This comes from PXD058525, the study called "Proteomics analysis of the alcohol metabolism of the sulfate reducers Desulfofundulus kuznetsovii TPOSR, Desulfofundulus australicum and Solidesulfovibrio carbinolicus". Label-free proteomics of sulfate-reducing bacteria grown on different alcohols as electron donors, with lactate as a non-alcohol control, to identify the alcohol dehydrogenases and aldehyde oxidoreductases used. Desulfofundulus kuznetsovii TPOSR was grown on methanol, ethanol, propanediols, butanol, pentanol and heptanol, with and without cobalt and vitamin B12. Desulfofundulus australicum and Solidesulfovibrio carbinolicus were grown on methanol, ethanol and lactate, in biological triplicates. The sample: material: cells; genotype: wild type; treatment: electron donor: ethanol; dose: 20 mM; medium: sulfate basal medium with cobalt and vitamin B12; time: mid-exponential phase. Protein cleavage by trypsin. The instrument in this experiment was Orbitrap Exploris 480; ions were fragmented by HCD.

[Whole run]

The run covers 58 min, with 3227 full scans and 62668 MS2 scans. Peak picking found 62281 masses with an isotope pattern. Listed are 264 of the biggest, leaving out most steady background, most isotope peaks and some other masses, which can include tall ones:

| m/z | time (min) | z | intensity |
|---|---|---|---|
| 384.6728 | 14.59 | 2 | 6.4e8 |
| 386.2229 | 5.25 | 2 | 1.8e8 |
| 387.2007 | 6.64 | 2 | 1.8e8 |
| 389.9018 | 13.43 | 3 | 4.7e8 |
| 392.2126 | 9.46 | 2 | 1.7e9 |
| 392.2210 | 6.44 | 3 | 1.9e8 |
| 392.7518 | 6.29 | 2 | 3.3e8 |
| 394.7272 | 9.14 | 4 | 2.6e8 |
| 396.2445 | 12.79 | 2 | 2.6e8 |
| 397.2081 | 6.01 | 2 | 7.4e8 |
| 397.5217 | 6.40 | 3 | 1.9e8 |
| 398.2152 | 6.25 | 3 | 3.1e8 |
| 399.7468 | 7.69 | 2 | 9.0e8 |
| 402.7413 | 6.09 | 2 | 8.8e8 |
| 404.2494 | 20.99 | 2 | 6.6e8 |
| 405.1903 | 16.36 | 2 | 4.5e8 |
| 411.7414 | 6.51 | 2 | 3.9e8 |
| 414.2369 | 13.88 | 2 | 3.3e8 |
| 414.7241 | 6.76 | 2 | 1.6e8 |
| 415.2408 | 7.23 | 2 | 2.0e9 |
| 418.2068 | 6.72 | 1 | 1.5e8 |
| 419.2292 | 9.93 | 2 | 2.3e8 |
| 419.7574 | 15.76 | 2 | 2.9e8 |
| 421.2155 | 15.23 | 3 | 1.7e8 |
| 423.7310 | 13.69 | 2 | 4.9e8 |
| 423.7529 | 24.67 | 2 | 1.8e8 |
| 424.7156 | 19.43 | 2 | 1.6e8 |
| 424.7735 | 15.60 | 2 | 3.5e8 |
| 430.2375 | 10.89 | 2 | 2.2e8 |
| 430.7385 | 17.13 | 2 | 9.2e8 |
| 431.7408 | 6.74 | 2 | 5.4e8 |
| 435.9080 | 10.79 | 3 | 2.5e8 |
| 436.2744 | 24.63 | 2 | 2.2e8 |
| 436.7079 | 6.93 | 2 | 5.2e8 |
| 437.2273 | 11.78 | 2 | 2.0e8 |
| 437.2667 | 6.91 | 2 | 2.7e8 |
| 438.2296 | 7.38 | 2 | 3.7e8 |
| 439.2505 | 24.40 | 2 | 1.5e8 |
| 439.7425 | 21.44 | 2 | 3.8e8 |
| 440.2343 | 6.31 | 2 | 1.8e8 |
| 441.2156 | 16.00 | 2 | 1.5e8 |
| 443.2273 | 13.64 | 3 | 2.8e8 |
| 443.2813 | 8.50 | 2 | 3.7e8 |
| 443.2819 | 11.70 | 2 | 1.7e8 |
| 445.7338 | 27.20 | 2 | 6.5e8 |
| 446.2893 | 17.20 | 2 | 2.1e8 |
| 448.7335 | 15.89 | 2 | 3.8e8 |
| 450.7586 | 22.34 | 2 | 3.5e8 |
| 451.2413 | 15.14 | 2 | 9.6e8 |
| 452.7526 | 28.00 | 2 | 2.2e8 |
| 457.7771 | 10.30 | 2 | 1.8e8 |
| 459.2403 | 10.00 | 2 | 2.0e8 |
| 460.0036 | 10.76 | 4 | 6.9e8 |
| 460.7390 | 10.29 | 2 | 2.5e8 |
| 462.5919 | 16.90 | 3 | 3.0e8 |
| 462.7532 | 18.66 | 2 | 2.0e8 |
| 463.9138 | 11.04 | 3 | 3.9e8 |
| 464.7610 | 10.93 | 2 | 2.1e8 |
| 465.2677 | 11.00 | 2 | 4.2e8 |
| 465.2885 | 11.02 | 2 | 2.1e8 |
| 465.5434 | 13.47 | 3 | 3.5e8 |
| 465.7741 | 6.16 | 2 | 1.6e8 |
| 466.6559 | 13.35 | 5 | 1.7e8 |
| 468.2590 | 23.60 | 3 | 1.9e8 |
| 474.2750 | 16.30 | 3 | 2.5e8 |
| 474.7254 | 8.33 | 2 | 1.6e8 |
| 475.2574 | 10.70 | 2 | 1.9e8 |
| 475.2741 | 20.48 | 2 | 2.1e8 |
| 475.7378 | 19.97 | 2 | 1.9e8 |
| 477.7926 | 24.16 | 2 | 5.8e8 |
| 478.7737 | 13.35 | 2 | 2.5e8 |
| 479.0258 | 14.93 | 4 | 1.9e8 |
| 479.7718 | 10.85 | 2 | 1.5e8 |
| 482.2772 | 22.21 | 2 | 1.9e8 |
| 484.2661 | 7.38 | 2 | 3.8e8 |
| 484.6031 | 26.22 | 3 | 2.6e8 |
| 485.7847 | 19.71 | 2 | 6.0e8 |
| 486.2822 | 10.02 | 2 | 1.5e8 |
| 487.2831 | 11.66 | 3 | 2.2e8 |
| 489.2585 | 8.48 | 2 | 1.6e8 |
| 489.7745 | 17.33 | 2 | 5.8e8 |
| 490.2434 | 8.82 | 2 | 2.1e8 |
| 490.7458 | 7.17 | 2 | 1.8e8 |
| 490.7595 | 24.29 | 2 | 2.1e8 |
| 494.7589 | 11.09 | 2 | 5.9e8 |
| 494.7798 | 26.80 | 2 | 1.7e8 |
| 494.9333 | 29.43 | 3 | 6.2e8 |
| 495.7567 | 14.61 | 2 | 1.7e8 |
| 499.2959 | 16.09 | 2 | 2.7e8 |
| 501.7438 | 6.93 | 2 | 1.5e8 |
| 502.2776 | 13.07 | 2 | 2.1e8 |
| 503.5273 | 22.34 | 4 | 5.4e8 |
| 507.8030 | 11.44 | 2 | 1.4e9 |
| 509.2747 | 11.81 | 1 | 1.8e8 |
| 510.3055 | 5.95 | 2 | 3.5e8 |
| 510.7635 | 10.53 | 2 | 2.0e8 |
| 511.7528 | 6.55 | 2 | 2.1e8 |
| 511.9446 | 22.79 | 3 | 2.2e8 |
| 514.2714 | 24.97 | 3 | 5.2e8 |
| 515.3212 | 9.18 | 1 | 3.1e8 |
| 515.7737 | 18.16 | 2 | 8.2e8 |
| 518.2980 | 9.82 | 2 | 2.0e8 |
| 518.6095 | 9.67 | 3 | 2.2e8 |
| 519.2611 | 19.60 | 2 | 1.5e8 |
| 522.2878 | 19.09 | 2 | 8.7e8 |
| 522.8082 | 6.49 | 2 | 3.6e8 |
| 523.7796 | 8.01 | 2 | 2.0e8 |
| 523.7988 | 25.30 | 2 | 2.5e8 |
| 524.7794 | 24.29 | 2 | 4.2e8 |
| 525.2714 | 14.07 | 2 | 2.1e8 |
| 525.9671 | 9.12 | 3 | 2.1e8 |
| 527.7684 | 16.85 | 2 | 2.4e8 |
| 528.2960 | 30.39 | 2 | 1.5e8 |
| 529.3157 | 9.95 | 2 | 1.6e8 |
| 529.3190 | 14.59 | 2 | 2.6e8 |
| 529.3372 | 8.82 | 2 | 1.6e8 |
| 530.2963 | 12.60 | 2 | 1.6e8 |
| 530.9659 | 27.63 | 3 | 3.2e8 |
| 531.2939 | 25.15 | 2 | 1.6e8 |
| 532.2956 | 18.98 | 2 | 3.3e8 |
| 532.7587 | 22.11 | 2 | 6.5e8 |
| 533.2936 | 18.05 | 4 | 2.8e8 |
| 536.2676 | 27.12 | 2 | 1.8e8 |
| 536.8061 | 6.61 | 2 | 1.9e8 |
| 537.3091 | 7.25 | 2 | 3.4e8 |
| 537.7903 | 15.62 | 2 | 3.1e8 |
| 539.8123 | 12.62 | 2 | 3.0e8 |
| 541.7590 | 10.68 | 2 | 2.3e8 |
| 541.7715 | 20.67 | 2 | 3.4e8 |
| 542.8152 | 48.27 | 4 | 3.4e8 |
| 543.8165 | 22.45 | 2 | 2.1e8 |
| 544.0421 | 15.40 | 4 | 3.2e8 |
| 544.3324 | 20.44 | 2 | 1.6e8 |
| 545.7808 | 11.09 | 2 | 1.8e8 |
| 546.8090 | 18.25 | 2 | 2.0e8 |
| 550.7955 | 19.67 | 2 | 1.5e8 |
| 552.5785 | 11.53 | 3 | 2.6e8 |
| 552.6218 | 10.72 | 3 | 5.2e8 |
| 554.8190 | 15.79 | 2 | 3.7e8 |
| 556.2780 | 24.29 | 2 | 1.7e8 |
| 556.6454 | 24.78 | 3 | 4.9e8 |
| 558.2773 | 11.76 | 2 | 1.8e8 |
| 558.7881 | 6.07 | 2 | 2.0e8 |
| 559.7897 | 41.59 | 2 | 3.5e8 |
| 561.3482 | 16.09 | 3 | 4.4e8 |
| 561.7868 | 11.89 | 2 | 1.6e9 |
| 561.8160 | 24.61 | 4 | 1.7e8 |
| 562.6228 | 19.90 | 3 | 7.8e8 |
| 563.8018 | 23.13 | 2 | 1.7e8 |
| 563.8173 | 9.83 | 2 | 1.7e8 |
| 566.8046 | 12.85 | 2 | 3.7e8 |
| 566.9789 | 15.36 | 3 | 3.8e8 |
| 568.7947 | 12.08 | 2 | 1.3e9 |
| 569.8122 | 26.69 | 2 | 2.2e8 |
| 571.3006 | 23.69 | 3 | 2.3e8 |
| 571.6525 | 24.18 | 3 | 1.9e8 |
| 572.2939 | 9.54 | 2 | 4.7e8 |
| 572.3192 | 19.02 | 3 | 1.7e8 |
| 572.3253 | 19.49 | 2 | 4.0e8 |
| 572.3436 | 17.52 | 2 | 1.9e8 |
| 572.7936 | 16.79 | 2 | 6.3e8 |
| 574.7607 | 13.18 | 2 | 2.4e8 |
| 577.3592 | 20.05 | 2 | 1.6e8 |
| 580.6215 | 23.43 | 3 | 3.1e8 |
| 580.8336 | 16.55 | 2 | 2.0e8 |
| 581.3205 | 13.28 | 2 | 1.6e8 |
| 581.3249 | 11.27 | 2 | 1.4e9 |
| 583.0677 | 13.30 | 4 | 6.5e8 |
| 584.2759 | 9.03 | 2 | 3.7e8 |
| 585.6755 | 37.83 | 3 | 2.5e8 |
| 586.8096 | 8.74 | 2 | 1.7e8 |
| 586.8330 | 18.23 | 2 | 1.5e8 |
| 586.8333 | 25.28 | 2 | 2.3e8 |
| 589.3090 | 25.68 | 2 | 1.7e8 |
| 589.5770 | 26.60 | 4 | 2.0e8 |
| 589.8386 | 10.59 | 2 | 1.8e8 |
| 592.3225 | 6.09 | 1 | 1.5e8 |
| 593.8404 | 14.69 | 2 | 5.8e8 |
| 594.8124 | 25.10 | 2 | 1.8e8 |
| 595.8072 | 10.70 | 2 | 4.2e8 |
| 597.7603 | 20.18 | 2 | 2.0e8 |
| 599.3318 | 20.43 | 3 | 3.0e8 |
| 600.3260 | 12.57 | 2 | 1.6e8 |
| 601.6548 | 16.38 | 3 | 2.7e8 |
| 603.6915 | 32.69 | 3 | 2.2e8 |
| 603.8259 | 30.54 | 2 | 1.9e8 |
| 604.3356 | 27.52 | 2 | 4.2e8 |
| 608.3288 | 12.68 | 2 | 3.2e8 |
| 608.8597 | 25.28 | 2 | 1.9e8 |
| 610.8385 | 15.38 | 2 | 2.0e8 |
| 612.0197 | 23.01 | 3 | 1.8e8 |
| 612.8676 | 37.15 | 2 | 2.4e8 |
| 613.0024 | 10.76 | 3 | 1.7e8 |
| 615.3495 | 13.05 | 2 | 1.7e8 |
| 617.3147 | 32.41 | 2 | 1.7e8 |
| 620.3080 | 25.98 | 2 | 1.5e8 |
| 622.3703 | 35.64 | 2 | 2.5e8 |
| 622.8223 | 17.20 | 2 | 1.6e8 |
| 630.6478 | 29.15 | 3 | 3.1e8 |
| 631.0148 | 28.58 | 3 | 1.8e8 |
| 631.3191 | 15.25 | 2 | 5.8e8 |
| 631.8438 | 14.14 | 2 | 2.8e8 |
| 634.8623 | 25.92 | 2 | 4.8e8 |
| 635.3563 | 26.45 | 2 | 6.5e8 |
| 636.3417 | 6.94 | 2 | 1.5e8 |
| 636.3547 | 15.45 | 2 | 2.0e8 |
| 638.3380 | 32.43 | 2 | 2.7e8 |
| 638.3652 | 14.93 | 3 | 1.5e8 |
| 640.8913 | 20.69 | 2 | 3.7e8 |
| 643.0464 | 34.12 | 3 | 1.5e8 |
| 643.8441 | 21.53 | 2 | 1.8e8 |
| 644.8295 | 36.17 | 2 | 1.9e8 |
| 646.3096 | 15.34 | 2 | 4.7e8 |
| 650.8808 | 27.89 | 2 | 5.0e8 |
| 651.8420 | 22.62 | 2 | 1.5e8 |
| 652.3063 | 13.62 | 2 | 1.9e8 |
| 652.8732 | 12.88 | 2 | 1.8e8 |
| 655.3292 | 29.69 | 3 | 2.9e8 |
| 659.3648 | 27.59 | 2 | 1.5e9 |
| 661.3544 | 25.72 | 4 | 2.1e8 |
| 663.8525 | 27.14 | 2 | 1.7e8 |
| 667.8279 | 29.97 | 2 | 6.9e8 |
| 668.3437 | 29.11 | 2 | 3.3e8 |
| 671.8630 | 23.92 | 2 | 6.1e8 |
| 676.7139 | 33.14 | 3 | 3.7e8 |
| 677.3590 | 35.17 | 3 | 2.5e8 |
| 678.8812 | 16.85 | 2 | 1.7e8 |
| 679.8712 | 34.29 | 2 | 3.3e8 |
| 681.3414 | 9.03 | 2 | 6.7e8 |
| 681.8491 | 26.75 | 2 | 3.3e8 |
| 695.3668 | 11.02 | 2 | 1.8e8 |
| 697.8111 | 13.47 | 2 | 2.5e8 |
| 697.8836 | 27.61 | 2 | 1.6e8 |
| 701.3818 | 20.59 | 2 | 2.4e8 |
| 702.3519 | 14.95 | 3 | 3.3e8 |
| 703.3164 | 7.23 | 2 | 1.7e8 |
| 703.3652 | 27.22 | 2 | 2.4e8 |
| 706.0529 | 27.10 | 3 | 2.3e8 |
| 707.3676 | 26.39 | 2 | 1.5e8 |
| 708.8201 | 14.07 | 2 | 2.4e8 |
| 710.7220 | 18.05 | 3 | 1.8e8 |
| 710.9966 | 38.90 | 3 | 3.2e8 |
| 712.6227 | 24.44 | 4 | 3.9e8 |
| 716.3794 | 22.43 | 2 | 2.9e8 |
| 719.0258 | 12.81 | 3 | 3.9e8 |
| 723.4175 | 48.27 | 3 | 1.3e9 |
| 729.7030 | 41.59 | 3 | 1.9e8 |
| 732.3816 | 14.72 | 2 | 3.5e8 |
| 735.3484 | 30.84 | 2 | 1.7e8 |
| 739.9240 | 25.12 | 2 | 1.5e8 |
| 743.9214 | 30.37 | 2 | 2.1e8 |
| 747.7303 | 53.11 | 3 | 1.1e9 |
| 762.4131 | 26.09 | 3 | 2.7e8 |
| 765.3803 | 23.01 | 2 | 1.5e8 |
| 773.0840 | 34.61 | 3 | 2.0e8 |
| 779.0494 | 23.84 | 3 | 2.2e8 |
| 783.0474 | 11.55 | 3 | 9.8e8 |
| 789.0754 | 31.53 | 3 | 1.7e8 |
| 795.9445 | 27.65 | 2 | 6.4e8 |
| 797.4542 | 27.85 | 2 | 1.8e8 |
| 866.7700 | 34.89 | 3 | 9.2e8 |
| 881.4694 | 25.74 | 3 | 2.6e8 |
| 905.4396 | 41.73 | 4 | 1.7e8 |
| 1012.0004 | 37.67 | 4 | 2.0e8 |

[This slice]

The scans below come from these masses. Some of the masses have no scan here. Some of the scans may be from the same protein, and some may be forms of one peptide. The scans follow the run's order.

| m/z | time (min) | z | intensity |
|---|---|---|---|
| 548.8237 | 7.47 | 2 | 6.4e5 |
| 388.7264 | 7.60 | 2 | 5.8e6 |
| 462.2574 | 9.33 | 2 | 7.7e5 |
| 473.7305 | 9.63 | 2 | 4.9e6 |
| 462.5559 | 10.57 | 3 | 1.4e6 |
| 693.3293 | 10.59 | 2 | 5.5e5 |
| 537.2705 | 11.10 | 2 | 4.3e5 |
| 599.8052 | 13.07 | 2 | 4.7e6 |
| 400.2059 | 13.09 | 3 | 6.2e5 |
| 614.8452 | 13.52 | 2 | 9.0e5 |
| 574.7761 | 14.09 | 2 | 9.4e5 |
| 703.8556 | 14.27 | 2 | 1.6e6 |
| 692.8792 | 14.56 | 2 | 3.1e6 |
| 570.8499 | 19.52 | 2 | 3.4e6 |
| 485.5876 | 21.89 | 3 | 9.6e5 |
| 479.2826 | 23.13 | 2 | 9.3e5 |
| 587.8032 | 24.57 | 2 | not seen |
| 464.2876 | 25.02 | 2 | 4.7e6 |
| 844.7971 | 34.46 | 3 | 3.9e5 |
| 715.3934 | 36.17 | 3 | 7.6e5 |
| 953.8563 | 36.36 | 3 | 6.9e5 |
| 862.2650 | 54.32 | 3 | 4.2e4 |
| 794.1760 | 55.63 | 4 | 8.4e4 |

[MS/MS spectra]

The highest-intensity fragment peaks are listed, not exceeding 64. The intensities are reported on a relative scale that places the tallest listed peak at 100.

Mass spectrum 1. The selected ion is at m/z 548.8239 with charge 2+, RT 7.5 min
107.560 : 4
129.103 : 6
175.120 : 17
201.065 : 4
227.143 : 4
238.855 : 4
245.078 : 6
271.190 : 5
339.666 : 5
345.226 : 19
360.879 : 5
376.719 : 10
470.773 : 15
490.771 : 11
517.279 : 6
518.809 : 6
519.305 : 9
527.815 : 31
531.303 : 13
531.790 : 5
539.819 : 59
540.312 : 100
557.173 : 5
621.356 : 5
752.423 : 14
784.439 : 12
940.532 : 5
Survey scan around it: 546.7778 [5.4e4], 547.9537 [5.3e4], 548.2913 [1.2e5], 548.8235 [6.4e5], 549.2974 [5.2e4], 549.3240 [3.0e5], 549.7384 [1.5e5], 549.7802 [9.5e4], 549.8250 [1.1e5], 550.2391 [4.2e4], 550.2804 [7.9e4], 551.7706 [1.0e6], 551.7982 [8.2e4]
Peptide candidates: {"RRPGLGDAVR": 0.85}
Fragment annotation:
175.12 y1
345.23 y3
517.28 y5
784.44 y8
940.53 y9
470.77 y9^2
752.42 b7
376.72 b7^2
539.82 precursor-18^2
540.31 precursor-17^2

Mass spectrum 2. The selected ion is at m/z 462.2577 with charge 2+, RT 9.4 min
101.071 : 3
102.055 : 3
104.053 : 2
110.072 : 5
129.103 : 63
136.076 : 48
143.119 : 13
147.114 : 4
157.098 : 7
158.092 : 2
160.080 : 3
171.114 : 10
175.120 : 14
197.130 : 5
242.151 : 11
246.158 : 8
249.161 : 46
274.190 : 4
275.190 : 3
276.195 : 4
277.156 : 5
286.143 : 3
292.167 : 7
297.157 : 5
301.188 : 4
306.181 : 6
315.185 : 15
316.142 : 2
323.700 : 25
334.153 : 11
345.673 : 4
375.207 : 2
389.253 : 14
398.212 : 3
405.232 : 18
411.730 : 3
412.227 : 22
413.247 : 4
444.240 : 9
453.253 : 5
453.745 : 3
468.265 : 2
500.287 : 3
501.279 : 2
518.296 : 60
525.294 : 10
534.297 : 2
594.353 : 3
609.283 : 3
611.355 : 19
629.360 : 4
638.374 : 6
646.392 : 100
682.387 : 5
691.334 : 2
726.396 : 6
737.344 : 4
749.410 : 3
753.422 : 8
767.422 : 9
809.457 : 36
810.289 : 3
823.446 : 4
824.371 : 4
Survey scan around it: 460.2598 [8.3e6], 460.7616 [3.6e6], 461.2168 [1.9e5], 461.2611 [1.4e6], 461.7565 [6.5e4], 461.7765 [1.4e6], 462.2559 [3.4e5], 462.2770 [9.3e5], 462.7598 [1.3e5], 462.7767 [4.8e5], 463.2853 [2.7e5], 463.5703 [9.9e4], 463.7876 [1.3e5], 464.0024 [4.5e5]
Peptide candidates: {"GVELGHGVR": 0.99}
Fragment annotation:
175.12 y1
274.19 y2
468.27 y4
525.29 y5
638.37 y6
767.42 y7
157.10 b2
286.14 b3
297.16 b6^2
375.21 b8^2
158.09 y1-17
749.41 y7-18
129.10 a2
453.25 precursor-18^2
453.75 precursor-17^2
102.06 E immonium
110.07 H immonium

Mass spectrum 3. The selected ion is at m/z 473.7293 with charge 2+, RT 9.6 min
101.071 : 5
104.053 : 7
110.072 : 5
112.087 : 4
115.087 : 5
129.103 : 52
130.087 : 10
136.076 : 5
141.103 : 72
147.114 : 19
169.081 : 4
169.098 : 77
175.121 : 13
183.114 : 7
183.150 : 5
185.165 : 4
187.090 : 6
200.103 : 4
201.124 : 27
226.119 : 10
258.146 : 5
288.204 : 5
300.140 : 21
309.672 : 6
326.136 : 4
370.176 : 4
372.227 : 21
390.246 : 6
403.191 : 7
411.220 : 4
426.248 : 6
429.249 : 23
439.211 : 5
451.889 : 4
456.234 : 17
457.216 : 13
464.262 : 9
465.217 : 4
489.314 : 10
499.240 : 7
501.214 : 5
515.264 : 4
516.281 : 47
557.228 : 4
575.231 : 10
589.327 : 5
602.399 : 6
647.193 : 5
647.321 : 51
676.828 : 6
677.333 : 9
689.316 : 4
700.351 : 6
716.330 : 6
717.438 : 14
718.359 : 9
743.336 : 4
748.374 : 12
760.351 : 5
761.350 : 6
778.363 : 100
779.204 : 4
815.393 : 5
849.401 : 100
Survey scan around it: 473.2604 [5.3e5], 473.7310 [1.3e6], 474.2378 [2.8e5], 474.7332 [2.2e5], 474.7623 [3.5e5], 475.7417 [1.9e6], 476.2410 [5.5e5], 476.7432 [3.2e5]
Peptide candidates: {"PAMMSGPQK": 0.99}
Fragment annotation:
147.11 y1
372.23 y3
429.25 y4
516.28 y5
647.32 y6
778.36 y7
849.40 y8
169.10 b2
300.14 b3
575.23 b6
129.10 y1-18
130.09 y1-17
258.15 y2-17
760.35 y7-18
557.23 b6-18
141.10 a2
465.22 precursor-17^2
226.12 int PQ
370.18 int SGPQ
101.07 Q immonium
104.05 M immonium

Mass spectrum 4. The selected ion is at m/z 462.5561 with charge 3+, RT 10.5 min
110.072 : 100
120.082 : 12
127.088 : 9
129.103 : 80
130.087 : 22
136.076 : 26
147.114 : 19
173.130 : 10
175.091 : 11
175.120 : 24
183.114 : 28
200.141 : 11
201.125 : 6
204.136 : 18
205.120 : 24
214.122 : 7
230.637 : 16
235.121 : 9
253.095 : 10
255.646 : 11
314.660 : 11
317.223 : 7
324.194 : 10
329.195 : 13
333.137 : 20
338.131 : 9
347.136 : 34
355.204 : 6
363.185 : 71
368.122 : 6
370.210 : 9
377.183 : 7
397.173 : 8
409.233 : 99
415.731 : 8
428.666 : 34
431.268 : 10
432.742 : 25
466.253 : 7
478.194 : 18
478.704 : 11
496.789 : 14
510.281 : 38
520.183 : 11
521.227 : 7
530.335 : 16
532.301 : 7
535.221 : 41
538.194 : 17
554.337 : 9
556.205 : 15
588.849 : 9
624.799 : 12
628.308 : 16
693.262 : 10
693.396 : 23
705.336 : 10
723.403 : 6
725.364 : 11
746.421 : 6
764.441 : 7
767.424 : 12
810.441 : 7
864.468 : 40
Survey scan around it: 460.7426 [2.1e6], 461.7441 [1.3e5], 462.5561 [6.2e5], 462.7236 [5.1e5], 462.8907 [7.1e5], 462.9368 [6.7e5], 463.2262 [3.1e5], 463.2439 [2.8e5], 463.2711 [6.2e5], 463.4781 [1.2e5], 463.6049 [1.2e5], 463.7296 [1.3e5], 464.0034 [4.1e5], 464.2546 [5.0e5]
Peptide candidates: {"HDDSTHYVNLGK": 0.99}
Fragment annotation:
147.11 y1
204.14 y2
317.22 y3
431.27 y4
530.34 y5
693.40 y6
415.73 y7^2
466.25 y8^2
624.80 y11^2
253.10 b2
368.12 b3
556.21 b5
693.26 b6
347.14 b6^2
428.67 b7^2
478.19 b8^2
535.22 b9^2
129.10 y1-18
130.09 y1-17
538.19 b5-18
338.13 b6-18^2
377.18 int YVN
110.07 H immonium
136.08 Y immonium

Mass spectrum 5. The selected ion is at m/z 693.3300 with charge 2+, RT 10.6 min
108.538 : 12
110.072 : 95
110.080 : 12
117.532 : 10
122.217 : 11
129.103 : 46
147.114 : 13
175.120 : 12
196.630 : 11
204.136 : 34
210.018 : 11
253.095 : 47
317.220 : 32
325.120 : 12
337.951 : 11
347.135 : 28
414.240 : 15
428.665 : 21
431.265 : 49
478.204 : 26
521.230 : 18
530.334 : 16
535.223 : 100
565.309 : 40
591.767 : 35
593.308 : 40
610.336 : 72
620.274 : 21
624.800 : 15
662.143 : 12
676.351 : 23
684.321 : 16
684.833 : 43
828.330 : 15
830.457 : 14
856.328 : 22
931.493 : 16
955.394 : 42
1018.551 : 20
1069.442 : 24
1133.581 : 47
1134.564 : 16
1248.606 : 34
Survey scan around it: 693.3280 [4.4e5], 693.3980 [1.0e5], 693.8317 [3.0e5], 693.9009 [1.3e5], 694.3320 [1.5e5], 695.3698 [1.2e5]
The same neutral mass as scan 4, at another charge and at about the same time. Shared peaks include that scan's b8^2, b9^2, y1, y2, y3, y4, y5 and y11^2.
Peptide candidates: {"HDDSTHYVNLGK": 0.99}
Fragment annotation:
147.11 y1
204.14 y2
317.22 y3
431.27 y4
530.33 y5
830.46 y7
1248.61 y11
624.80 y11^2
253.10 b2
347.14 b6^2
856.33 b7
428.67 b7^2
955.39 b8
478.20 b8^2
1069.44 b9
535.22 b9^2
591.77 b10^2
620.27 b11^2
129.10 y1-18
414.24 y4-17
828.33 a7
684.32 precursor-18^2
110.07 H immonium

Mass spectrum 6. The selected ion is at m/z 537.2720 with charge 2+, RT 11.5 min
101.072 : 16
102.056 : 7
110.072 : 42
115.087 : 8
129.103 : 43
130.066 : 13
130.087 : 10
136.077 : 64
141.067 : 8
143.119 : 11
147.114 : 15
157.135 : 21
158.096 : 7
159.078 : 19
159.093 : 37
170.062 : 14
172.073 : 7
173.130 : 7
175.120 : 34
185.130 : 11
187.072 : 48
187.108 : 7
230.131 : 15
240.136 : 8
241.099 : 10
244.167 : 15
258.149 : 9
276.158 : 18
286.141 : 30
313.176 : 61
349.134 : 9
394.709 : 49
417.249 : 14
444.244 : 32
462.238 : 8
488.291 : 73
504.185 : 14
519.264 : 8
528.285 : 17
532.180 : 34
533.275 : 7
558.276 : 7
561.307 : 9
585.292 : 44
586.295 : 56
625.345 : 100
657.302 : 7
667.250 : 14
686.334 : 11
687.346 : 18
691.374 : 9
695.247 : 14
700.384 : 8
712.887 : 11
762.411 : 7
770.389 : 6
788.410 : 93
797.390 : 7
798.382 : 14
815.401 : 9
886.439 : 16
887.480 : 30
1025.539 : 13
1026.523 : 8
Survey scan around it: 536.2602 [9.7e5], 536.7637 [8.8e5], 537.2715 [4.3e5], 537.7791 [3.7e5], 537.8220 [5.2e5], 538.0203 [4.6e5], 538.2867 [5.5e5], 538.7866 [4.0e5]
Peptide candidates: {"GEVYHALER": 0.90}
Fragment annotation:
175.12 y1
417.25 y3
488.29 y4
625.35 y5
313.18 y5^2
788.41 y6
394.71 y6^2
887.48 y7
444.24 y7^2
187.07 b2
286.14 b3
657.30 b6
770.39 b7
158.10 y1-17
159.08 a2
258.15 a3
157.14 int AL-28
185.13 int AL
102.06 E immonium
110.07 H immonium
136.08 Y immonium

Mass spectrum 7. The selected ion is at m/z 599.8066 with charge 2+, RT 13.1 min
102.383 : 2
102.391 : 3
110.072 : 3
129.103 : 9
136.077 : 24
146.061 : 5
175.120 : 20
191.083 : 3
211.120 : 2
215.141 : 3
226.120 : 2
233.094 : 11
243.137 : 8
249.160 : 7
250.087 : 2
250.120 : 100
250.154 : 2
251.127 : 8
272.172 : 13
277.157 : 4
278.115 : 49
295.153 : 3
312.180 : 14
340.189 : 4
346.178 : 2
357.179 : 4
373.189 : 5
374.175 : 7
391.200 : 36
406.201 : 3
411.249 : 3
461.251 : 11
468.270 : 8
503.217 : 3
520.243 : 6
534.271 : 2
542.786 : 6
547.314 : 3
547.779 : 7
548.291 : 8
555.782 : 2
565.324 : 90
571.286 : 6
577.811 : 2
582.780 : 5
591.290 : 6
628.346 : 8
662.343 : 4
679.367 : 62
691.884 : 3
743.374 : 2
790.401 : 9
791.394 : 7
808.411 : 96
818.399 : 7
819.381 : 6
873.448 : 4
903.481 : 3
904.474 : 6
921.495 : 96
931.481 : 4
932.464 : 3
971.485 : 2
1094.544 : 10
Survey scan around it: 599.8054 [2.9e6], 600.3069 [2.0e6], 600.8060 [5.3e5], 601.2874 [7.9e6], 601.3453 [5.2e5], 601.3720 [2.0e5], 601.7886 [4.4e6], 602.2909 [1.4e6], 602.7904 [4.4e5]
Peptide candidates: {"NYLENPGVHR": 0.99}
Fragment annotation:
175.12 y1
312.18 y2
411.25 y3
468.27 y4
565.32 y5
679.37 y6
340.19 y6^2
808.41 y7
921.50 y8
461.25 y8^2
542.79 y9^2
278.12 b2
391.20 b3
520.24 b4
295.15 y2-17
662.34 y6-17
790.40 y7-18
903.48 y8-18
904.47 y8-17
534.27 y9-17^2
373.19 b3-18
374.18 b3-17
503.22 b4-17
250.12 a2
591.29 precursor-17^2
215.14 int LE-28
243.14 int LE
249.16 int YL-28
277.16 int YL
357.18 int LEN
406.20 int YLE
110.07 H immonium
136.08 Y immonium

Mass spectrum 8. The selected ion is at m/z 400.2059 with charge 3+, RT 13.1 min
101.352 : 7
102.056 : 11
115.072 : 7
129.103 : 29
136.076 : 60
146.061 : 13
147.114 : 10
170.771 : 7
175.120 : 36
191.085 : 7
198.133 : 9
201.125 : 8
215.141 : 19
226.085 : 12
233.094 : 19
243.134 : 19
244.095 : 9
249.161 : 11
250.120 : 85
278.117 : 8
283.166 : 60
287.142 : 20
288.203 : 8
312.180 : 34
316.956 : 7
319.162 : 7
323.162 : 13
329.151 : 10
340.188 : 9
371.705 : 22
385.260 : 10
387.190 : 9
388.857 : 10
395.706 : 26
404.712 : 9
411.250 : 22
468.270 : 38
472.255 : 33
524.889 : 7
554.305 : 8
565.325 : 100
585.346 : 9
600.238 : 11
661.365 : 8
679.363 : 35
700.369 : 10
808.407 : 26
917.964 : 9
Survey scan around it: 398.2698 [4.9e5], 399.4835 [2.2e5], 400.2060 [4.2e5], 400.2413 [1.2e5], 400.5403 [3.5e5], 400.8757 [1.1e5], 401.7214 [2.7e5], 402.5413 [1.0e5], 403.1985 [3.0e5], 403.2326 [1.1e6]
Same neutral mass as scan 7, in a different charge state and at about the same time. Shared peaks include that scan's y1, y2, y3, y4, y5, y6, y6^2 and y7.
Peptide candidates: {"NYLENPGVHR": 0.99}
Fragment annotation:
175.12 y1
312.18 y2
411.25 y3
468.27 y4
565.33 y5
283.17 y5^2
679.36 y6
340.19 y6^2
808.41 y7
404.71 y7^2
278.12 b2
395.71 y7-18^2
250.12 a2
215.14 int LE-28
226.09 int EN-18
243.13 int LE
244.10 int EN
102.06 E immonium
136.08 Y immonium

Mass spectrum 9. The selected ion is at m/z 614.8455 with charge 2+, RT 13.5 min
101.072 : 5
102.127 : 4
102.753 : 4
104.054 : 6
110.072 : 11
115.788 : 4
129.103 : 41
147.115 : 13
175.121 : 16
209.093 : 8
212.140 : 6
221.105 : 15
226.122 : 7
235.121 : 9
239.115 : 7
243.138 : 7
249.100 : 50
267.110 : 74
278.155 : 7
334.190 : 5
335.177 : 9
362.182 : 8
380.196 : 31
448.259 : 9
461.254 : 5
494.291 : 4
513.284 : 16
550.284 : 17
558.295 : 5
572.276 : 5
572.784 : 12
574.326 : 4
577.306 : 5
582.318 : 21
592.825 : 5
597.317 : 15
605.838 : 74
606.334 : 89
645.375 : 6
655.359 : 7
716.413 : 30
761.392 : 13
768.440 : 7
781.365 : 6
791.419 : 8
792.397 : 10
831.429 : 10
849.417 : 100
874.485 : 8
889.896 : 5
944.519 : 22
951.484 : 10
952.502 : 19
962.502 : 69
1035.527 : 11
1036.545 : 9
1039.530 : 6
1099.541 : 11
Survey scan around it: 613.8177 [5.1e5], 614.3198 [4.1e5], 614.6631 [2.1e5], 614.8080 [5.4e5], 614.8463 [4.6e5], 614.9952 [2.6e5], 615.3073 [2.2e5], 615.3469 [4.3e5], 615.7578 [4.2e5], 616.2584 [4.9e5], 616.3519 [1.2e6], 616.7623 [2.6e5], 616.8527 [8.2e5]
Peptide candidates: {"QRLDAALTQGR": 0.99}
Fragment annotation:
175.12 y1
461.25 y4
574.33 y5
645.38 y6
716.41 y7
831.43 y8
944.52 y9
513.28 b4
655.36 b6
768.44 b7
101.07 a1
605.84 precursor-18^2
606.33 precursor-17^2
Another precursor seems to contribute: EHIGGGTELGMK (2+, m/z 614.81): y1 147.12, b2 267.11, y2 278.16, y3 335.18, b3 380.20, y5 577.31, y8 792.40, y9 849.42, y10 962.50

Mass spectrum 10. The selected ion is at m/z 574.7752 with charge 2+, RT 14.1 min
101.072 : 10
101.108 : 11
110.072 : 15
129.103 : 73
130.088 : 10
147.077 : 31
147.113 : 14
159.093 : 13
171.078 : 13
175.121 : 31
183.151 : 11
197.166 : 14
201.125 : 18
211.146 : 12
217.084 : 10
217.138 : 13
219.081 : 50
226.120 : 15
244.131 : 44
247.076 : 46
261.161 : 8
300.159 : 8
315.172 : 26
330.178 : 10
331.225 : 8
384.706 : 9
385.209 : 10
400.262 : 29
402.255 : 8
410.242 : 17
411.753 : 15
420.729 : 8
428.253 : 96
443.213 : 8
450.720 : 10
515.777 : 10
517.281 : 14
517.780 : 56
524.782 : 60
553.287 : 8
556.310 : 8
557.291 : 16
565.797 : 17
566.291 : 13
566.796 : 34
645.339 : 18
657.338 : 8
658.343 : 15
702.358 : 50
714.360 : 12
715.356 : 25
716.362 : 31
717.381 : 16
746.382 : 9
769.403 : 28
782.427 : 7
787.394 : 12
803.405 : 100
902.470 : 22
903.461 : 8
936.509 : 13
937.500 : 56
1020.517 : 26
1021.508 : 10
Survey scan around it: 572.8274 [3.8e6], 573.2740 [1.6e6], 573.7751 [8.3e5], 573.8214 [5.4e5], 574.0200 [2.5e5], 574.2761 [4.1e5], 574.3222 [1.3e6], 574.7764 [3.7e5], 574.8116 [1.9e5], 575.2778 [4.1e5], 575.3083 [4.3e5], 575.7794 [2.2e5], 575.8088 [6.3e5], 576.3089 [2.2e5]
Peptide candidates: {"DMVTGGADQVR": 0.99}
Fragment annotation:
175.12 y1
402.26 y3
517.28 y4
645.34 y6
702.36 y7
803.41 y8
902.47 y9
247.08 b2
219.08 a2
101.07 Q immonium

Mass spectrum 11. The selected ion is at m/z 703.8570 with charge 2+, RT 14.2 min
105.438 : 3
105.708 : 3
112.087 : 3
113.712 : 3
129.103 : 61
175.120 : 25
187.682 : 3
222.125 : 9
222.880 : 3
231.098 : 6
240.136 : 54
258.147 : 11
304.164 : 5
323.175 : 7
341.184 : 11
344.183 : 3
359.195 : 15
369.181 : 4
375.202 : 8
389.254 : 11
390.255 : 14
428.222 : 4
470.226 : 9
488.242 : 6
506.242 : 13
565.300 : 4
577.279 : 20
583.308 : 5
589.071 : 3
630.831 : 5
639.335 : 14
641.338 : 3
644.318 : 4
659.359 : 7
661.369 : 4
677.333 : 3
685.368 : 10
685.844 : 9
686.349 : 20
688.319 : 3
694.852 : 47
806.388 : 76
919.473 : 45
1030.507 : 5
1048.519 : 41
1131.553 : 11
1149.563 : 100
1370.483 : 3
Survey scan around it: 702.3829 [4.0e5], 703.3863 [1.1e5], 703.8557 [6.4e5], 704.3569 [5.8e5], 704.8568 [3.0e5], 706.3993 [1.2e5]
Peptide candidates: {"EKTELTQAMAER": 0.99}
Fragment annotation:
175.12 y1
304.16 y2
375.20 y3
506.24 y4
577.28 y5
806.39 y7
919.47 y8
1048.52 y9
1149.56 y10
639.34 y11^2
258.15 b2
359.20 b3
488.24 b4
688.32 y6-17
1030.51 y9-18
1131.55 y10-18
240.14 b2-18
341.18 b3-18
470.23 b4-18
583.31 b5-18
694.85 precursor-18^2
231.10 int TE
344.18 int TEL
112.09 R-17 immonium

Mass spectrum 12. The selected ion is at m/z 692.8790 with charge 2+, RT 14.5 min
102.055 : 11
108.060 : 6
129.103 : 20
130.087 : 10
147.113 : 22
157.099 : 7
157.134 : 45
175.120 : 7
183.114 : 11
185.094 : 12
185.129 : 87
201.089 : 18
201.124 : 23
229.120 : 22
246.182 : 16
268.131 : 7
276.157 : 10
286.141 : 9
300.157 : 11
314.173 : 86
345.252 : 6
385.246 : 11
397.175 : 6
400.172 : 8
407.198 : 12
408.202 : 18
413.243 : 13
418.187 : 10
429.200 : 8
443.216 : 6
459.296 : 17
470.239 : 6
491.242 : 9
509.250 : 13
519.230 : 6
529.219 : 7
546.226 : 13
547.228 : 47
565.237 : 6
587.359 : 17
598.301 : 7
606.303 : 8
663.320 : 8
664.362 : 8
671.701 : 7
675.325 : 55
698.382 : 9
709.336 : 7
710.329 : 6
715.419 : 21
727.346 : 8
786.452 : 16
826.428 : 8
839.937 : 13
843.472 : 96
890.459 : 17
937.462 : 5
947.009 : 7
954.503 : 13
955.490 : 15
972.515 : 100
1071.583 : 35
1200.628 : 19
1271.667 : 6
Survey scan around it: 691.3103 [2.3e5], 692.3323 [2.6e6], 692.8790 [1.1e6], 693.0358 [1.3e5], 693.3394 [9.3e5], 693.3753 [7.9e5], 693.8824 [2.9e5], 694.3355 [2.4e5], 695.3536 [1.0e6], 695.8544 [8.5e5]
Peptide candidates: {"LAEVEGAQQNVVK": 0.99}
Fragment annotation:
147.11 y1
246.18 y2
345.25 y3
459.30 y4
587.36 y5
715.42 y6
786.45 y7
843.47 y8
972.52 y9
1071.58 y10
1200.63 y11
1271.67 y12
185.13 b2
314.17 b3
413.24 b4
129.10 y1-18
130.09 y1-17
698.38 y6-17
954.50 y9-18
955.49 y9-17
157.13 a2
385.25 a4
201.09 int AE
201.12 int EV-28
229.12 int EV
268.13 int VEG-18
286.14 int VEG
300.16 int AEV
429.20 int AEVE
470.24 int QQNV
102.06 E immonium

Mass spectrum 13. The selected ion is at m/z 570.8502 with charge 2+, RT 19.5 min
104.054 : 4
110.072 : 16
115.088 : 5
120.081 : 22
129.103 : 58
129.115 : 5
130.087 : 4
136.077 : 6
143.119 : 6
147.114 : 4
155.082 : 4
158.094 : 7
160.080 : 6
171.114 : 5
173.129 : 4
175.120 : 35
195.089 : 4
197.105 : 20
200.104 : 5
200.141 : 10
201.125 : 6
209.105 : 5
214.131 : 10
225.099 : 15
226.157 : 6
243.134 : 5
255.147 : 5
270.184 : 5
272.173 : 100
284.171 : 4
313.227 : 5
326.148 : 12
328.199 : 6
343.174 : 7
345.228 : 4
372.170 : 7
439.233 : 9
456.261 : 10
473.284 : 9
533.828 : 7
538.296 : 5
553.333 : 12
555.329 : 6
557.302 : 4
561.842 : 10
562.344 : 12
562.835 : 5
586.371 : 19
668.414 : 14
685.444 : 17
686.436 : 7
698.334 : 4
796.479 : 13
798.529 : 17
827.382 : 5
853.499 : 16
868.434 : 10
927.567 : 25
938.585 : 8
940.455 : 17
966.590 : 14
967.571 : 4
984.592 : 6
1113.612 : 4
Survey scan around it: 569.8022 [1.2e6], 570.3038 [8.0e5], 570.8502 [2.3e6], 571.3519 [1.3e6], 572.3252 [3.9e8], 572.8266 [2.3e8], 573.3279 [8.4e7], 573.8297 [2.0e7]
Peptide candidates: {"GRELVIQGLR": 0.99}
Fragment annotation:
175.12 y1
345.23 y3
473.28 y4
586.37 y5
685.44 y6
798.53 y7
927.57 y8
214.13 b2
343.17 b3
456.26 b4
555.33 b5
668.41 b6
796.48 b7
853.50 b8
966.59 b9
158.09 y1-17
328.20 y3-17
533.83 y9-17^2
197.11 b2-17
326.15 b3-17
439.23 b4-17
538.30 b5-17
938.59 a9
561.84 precursor-18^2
562.34 precursor-17^2
143.12 int GL-28
171.11 int GL
243.13 int EL
129.12 R immonium

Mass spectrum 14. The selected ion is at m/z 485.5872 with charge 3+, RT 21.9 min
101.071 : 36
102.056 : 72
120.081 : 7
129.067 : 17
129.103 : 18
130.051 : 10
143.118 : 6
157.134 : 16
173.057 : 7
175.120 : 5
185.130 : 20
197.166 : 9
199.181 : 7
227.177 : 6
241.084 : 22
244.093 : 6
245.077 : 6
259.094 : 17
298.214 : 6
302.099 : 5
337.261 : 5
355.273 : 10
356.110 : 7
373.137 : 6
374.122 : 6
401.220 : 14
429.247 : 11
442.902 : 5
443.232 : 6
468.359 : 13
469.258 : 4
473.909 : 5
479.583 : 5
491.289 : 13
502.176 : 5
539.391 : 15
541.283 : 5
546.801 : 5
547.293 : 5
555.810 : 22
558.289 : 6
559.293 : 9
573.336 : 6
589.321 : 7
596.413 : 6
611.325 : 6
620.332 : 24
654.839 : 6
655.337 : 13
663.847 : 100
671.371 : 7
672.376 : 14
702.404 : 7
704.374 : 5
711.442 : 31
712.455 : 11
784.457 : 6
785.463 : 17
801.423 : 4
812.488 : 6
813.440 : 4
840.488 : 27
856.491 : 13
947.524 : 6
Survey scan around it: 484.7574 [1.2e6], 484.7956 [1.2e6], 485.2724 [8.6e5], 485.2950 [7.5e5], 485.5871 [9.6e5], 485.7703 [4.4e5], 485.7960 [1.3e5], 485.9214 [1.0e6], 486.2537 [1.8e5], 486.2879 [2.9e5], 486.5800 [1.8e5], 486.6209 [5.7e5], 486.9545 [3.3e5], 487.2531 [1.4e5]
Peptide candidates: {"GASEELRDKFFR": 0.99}
Fragment annotation:
175.12 y1
469.26 y3
491.29 y7^2
555.81 y8^2
620.33 y9^2
663.85 y10^2
442.90 y10^3
129.07 b2
546.80 y8-18^2
547.29 y8-17^2
611.33 y9-18^2
654.84 y10-18^2
655.34 y10-17^2
101.07 a2
479.58 precursor-18^3
102.06 E immonium
120.08 F immonium
Another precursor seems to contribute: LALLEPNAK (2+, m/z 484.80): b2 185.13, b3 298.21, y4 429.25, y5 558.29, y7 784.46

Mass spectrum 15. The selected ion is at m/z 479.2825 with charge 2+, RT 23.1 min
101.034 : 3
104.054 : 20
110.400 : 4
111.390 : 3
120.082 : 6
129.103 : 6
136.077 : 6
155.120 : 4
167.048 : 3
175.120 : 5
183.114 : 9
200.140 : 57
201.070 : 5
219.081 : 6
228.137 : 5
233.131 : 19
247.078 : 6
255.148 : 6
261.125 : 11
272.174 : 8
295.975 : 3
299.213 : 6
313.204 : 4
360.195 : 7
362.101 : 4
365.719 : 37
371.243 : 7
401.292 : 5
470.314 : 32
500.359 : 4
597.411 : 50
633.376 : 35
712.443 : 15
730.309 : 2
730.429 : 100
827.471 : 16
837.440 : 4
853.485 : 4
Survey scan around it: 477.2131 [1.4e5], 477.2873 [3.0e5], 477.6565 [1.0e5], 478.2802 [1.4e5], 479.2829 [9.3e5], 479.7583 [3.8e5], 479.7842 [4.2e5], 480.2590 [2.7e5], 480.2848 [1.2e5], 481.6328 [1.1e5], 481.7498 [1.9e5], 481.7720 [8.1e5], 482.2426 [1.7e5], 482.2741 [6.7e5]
Peptide candidates: {"NLPYVVPR": 0.99}
Fragment annotation:
175.12 y1
272.17 y2
371.24 y3
470.31 y4
633.38 y5
730.43 y6
365.72 y6^2
228.14 b2
255.15 y2-17
200.14 a2
233.13 int PY-28
261.13 int PY
360.20 int PYV
136.08 Y immonium
Another precursor seems to contribute: MDDPVILR (2+, m/z 479.76): b2 247.08, y3 401.29, y4 500.36, y5 597.41, y6 712.44, y7 827.47

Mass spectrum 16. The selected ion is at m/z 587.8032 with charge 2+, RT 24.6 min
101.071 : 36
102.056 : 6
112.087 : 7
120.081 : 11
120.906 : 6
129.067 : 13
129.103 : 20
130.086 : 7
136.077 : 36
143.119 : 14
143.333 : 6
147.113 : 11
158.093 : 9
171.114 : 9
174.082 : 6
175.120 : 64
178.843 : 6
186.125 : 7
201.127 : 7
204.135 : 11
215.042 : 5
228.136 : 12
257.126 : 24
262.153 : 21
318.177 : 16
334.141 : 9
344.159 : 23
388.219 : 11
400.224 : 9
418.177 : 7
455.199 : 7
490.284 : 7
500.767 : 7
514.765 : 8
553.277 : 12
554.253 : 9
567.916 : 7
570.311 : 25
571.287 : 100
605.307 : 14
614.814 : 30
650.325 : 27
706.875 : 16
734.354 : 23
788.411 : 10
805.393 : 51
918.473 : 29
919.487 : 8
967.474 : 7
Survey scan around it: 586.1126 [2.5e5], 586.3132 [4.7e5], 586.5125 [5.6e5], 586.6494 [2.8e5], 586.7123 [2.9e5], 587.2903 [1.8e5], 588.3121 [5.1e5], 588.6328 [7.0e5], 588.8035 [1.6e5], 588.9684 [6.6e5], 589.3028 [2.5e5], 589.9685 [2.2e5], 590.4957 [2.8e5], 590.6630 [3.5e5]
Peptide candidates: {"GAQLAEDMLAR": 0.99}
Fragment annotation:
175.12 y1
490.28 y4
605.31 y5
734.35 y6
805.39 y7
918.47 y8
129.07 b2
257.13 b3
158.09 y1-17
514.77 y9-18^2
101.07 a2
102.06 E immonium
112.09 R-17 immonium

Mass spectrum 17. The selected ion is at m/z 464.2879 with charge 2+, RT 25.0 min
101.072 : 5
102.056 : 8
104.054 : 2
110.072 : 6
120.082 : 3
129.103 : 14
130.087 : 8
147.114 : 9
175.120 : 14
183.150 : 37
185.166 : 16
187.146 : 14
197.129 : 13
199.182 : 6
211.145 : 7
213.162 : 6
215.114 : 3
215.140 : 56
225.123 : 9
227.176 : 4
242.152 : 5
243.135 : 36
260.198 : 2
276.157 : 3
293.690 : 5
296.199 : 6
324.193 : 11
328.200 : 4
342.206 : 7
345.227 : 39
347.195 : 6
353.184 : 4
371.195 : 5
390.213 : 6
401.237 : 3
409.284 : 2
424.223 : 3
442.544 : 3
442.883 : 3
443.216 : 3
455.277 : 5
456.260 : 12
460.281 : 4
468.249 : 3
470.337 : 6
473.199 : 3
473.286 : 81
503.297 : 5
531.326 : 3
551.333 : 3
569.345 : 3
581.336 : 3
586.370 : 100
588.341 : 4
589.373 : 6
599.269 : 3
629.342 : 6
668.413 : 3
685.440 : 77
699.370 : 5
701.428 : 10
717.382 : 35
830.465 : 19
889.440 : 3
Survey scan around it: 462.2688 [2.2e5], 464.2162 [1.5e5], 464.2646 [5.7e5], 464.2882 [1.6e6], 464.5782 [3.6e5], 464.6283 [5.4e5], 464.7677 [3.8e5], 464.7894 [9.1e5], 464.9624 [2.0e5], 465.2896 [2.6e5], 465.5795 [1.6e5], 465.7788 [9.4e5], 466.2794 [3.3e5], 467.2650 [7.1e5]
Relative to scan 13, this peptide measures about 213.12 Da lighter. Shared peaks include that scan's y1, y3, y4, y5 and y6. Moved by the same mass: that scan's b4 to 243.14 (b2 here), b5 to 342.21 (b3 here).
Peptide candidates: {"ELVIQGLR": 0.99}
Fragment annotation:
175.12 y1
345.23 y3
473.29 y4
586.37 y5
293.69 y5^2
685.44 y6
243.14 b2
342.21 b3
328.20 y3-17
456.26 y4-17
569.35 y5-17
668.41 y6-17
225.12 b2-18
324.19 b3-18
102.06 a1
215.14 a2
455.28 precursor-18^2
185.17 int LV-28
213.16 int LV
242.15 int IQ
101.07 Q immonium

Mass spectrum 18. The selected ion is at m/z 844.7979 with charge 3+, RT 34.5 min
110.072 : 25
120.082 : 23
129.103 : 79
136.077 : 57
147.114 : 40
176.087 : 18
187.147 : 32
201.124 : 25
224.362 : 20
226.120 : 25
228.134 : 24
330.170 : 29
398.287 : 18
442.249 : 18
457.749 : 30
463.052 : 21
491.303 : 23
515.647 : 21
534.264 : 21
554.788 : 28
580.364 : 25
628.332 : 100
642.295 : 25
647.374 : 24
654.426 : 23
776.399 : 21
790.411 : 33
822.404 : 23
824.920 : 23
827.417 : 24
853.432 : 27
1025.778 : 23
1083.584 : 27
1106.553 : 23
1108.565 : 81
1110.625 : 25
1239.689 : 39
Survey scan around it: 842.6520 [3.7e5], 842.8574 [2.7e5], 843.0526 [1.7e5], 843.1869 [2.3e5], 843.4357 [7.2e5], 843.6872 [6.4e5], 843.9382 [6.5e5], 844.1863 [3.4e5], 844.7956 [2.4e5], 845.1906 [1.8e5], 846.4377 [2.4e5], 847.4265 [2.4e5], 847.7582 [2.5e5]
Peptide candidates: {"VLKDVVVDLEEIAPSAPQPPKESA picked at isotope +1": 0.90}
Fragment annotation:
628.33 y6
853.43 y8
1108.57 y11
554.79 y11^2
654.43 b6
491.30 b9^2
1110.63 b10
1239.69 b11

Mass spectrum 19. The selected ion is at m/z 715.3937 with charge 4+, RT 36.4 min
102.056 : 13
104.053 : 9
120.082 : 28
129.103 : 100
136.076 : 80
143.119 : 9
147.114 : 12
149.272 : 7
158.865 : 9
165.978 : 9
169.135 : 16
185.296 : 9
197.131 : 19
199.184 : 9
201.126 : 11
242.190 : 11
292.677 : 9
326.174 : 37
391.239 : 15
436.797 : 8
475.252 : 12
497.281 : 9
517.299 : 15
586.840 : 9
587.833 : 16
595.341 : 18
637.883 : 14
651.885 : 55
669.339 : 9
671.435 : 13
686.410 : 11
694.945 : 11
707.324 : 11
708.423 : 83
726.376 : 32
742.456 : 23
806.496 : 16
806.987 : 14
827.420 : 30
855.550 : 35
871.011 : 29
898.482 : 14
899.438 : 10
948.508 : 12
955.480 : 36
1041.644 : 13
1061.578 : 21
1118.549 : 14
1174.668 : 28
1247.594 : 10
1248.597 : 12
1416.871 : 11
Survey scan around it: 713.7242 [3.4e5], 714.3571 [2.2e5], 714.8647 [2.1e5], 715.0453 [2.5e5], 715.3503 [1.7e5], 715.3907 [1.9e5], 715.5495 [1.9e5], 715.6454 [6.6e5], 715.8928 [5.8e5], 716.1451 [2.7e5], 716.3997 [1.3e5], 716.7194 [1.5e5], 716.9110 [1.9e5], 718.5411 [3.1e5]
Peptide candidates: {"LKPGGRPEPVTGLLPVEYGATGFMMIK": 0.90}
Fragment annotation:
147.11 y1
391.24 y3
669.34 y5
726.38 y6
827.42 y7
955.48 y9
1118.55 y10
1247.59 y11
242.19 b2
595.34 b12^2
651.89 b13^2
708.42 b14^2
806.50 b16^2
871.01 b17^2
129.10 y1-18
586.84 b12-17^2
169.14 int PV-28
197.13 int PV
201.13 int VT
326.17 int EPV
102.06 E immonium
104.05 M immonium
120.08 F immonium
136.08 Y immonium
1248.60 y11 13C

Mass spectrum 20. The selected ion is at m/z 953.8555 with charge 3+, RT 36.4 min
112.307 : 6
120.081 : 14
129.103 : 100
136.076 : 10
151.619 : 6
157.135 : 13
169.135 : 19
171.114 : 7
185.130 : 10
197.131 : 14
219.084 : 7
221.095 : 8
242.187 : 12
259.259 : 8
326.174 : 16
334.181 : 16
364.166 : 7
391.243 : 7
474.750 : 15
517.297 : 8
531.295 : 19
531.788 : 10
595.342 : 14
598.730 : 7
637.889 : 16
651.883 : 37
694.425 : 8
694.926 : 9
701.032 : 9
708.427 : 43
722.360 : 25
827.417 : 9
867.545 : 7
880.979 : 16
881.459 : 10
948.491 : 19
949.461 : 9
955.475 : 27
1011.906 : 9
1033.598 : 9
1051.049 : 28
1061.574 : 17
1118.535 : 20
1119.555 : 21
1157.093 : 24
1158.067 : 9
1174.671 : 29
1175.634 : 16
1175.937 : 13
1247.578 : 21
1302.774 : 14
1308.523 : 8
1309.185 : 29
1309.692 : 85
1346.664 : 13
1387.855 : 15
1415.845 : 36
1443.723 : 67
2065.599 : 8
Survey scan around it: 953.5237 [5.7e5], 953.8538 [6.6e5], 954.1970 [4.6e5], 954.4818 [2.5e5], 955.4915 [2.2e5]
Peptide candidates: {"LKPGGRPEPVTGLLPVEYGATGFMMIK picked at isotope +1": 0.90}
Fragment annotation:
391.24 y3
827.42 y7
955.48 y9
1118.54 y10
1247.58 y11
1346.66 y12
1443.72 y13
722.36 y13^2
1309.19 y25^2
242.19 b2
595.34 b12^2
1302.77 b13
651.88 b13^2
1415.85 b14
708.43 b14^2
129.10 y1-18
1387.86 a14
326.17 int EPV
120.08 F immonium
136.08 Y immonium
1309.69 y25^2 13C

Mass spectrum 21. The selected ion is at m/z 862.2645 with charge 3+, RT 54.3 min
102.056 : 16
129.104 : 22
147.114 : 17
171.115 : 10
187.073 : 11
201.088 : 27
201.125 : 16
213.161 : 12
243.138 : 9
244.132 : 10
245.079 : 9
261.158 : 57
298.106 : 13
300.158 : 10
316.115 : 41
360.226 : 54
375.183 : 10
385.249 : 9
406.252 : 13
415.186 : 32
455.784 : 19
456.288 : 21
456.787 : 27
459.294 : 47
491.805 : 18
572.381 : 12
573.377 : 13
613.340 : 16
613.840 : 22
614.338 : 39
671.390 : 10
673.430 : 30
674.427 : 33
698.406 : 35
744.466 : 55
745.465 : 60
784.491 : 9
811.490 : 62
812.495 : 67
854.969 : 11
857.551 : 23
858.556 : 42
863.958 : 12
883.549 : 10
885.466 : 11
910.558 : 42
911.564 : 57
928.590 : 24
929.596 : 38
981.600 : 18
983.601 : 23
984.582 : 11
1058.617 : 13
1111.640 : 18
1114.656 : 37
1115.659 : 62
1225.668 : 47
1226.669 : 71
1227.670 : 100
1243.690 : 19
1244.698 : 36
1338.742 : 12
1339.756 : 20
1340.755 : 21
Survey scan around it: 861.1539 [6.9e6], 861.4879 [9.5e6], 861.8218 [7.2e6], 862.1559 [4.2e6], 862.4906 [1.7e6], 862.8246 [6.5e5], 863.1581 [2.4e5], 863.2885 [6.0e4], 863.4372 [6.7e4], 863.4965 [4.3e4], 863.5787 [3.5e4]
Peptide candidates: no peptide assigned
Part of the spectrum fits: MSRPLLIVAEDIEGEALATLVVNK (3+, m/z 861.15): y1 147.11, y2 261.16, y3 360.23, b3 375.18, y4 459.29, b6 698.41, y7 744.47, b7 811.49, y8 857.55, b8 910.56, b11 1225.67, y12 1243.69, b12 1338.74

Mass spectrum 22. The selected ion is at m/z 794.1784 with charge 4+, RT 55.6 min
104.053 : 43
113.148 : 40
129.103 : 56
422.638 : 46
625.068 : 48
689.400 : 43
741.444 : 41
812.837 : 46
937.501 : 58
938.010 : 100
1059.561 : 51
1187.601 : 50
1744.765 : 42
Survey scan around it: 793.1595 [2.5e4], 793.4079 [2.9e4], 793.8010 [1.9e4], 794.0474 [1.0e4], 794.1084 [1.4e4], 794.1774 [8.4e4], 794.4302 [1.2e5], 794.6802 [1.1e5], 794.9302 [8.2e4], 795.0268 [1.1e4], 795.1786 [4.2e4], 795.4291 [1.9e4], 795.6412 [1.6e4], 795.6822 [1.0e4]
Peptide candidates: {"LSKLEAVAEDMLMEVDKVLQNQLIAMGGK": 0.60}
Fragment annotation:
689.40 y7
1059.56 y10
937.50 y17^2
741.44 b7
1187.60 b11
129.10 y1-18
104.05 M immonium
938.01 y17^2 13C

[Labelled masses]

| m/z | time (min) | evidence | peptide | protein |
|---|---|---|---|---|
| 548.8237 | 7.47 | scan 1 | RRPGLGDAVR | Uncharacterized protein (A0A4P6HNH6) |
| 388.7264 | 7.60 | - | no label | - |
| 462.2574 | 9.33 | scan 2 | GVELGHGVR | glnD |
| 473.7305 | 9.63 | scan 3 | PAMMSGPQK | fliG |
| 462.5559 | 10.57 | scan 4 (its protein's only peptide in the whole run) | HDDSTHYVNLGK | Uncharacterized protein (A0A4P6HT14) (rests on one peptide) |
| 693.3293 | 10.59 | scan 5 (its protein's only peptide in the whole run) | HDDSTHYVNLGK | Uncharacterized protein (A0A4P6HT14) (rests on one peptide) |
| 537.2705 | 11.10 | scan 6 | GEVYHALER | Heat-shock protein Hsp20 (A0A4P6HGG8) |
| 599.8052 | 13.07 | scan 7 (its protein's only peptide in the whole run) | NYLENPGVHR | Uracil permease (A0A4P6HN84) (rests on one peptide) |
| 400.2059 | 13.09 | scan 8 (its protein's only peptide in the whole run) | NYLENPGVHR | Uracil permease (A0A4P6HN84) (rests on one peptide) |
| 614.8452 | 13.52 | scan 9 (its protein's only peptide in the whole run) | QRLDAALTQGR | Lauroyl acyltransferase (A0A4P6I5K2) (rests on one peptide) |
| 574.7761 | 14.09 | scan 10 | DMVTGGADQVR | fliG |
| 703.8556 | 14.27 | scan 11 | EKTELTQAMAER | Uncharacterized protein (A0A4P6HNH6) |
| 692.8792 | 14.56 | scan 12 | LAEVEGAQQNVVK | fliG |
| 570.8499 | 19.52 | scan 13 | GRELVIQGLR | Heat-shock protein Hsp20 (A0A4P6HGG8) |
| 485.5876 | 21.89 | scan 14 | GASEELRDKFFR | fliG |
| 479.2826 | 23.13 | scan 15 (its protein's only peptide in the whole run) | NLPYVVPR | pseF (rests on one peptide) |
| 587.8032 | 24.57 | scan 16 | GAQLAEDMLAR | glnD |
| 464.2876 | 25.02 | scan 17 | ELVIQGLR | Heat-shock protein Hsp20 (A0A4P6HGG8) |
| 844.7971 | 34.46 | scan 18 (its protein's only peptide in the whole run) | VLKDVVVDLEEIAPSAPQPPKESA picked at isotope +1 | Uncharacterized protein (A0A4P6HT14) (rests on one peptide) |
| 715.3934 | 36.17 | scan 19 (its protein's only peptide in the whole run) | LKPGGRPEPVTGLLPVEYGATGFMMIK | Uncharacterized protein (A0A4P6HYC7) (rests on one peptide) |
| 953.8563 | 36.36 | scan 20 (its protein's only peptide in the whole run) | LKPGGRPEPVTGLLPVEYGATGFMMIK picked at isotope +1 | Uncharacterized protein (A0A4P6HYC7) (rests on one peptide) |
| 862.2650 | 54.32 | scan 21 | no label | - |
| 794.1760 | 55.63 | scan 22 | LSKLEAVAEDMLMEVDKVLQNQLIAMGGK (uncertain) | fliG, if the peptide is right |

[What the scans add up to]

- Scans 1 and 11: 2 peptides of Uncharacterized protein (C3Y92_16745, A0A4P6HNH6, Solidesulfovibrio carbinolicus). These scans cover residues 108-117 and 217-228 of its 401 residues.
- Scans 2 and 16: 2 peptides of Bifunctional uridylyltransferase/uridylyl-removing enzyme (glnD, A0A4P6HHF4, Solidesulfovibrio carbinolicus). These scans cover residues 112-120 and 498-508 of its 884 residues.
- Scans 3, 10, 12 and 14: 4 peptides of Flagellar motor switch protein FliG (fliG, A0A4P6HRB4, Solidesulfovibrio carbinolicus). These scans cover residues 2-10, 69-79, 266-277 and 299-311 of its 333 residues. Scan 22 may belong here too.
- Scans 4, 5 and 18: 2 peptides of Uncharacterized protein (C3Y92_15560, A0A4P6HT14, Solidesulfovibrio carbinolicus). These scans cover residues 8-19 and 65-88 of its 88 residues.
- Scans 6, 13 and 17: 3 peptides of Heat-shock protein Hsp20 (C3Y92_02840, A0A4P6HGG8, Solidesulfovibrio carbinolicus). These scans cover residues 70-79 and 87-95 of its 143 residues.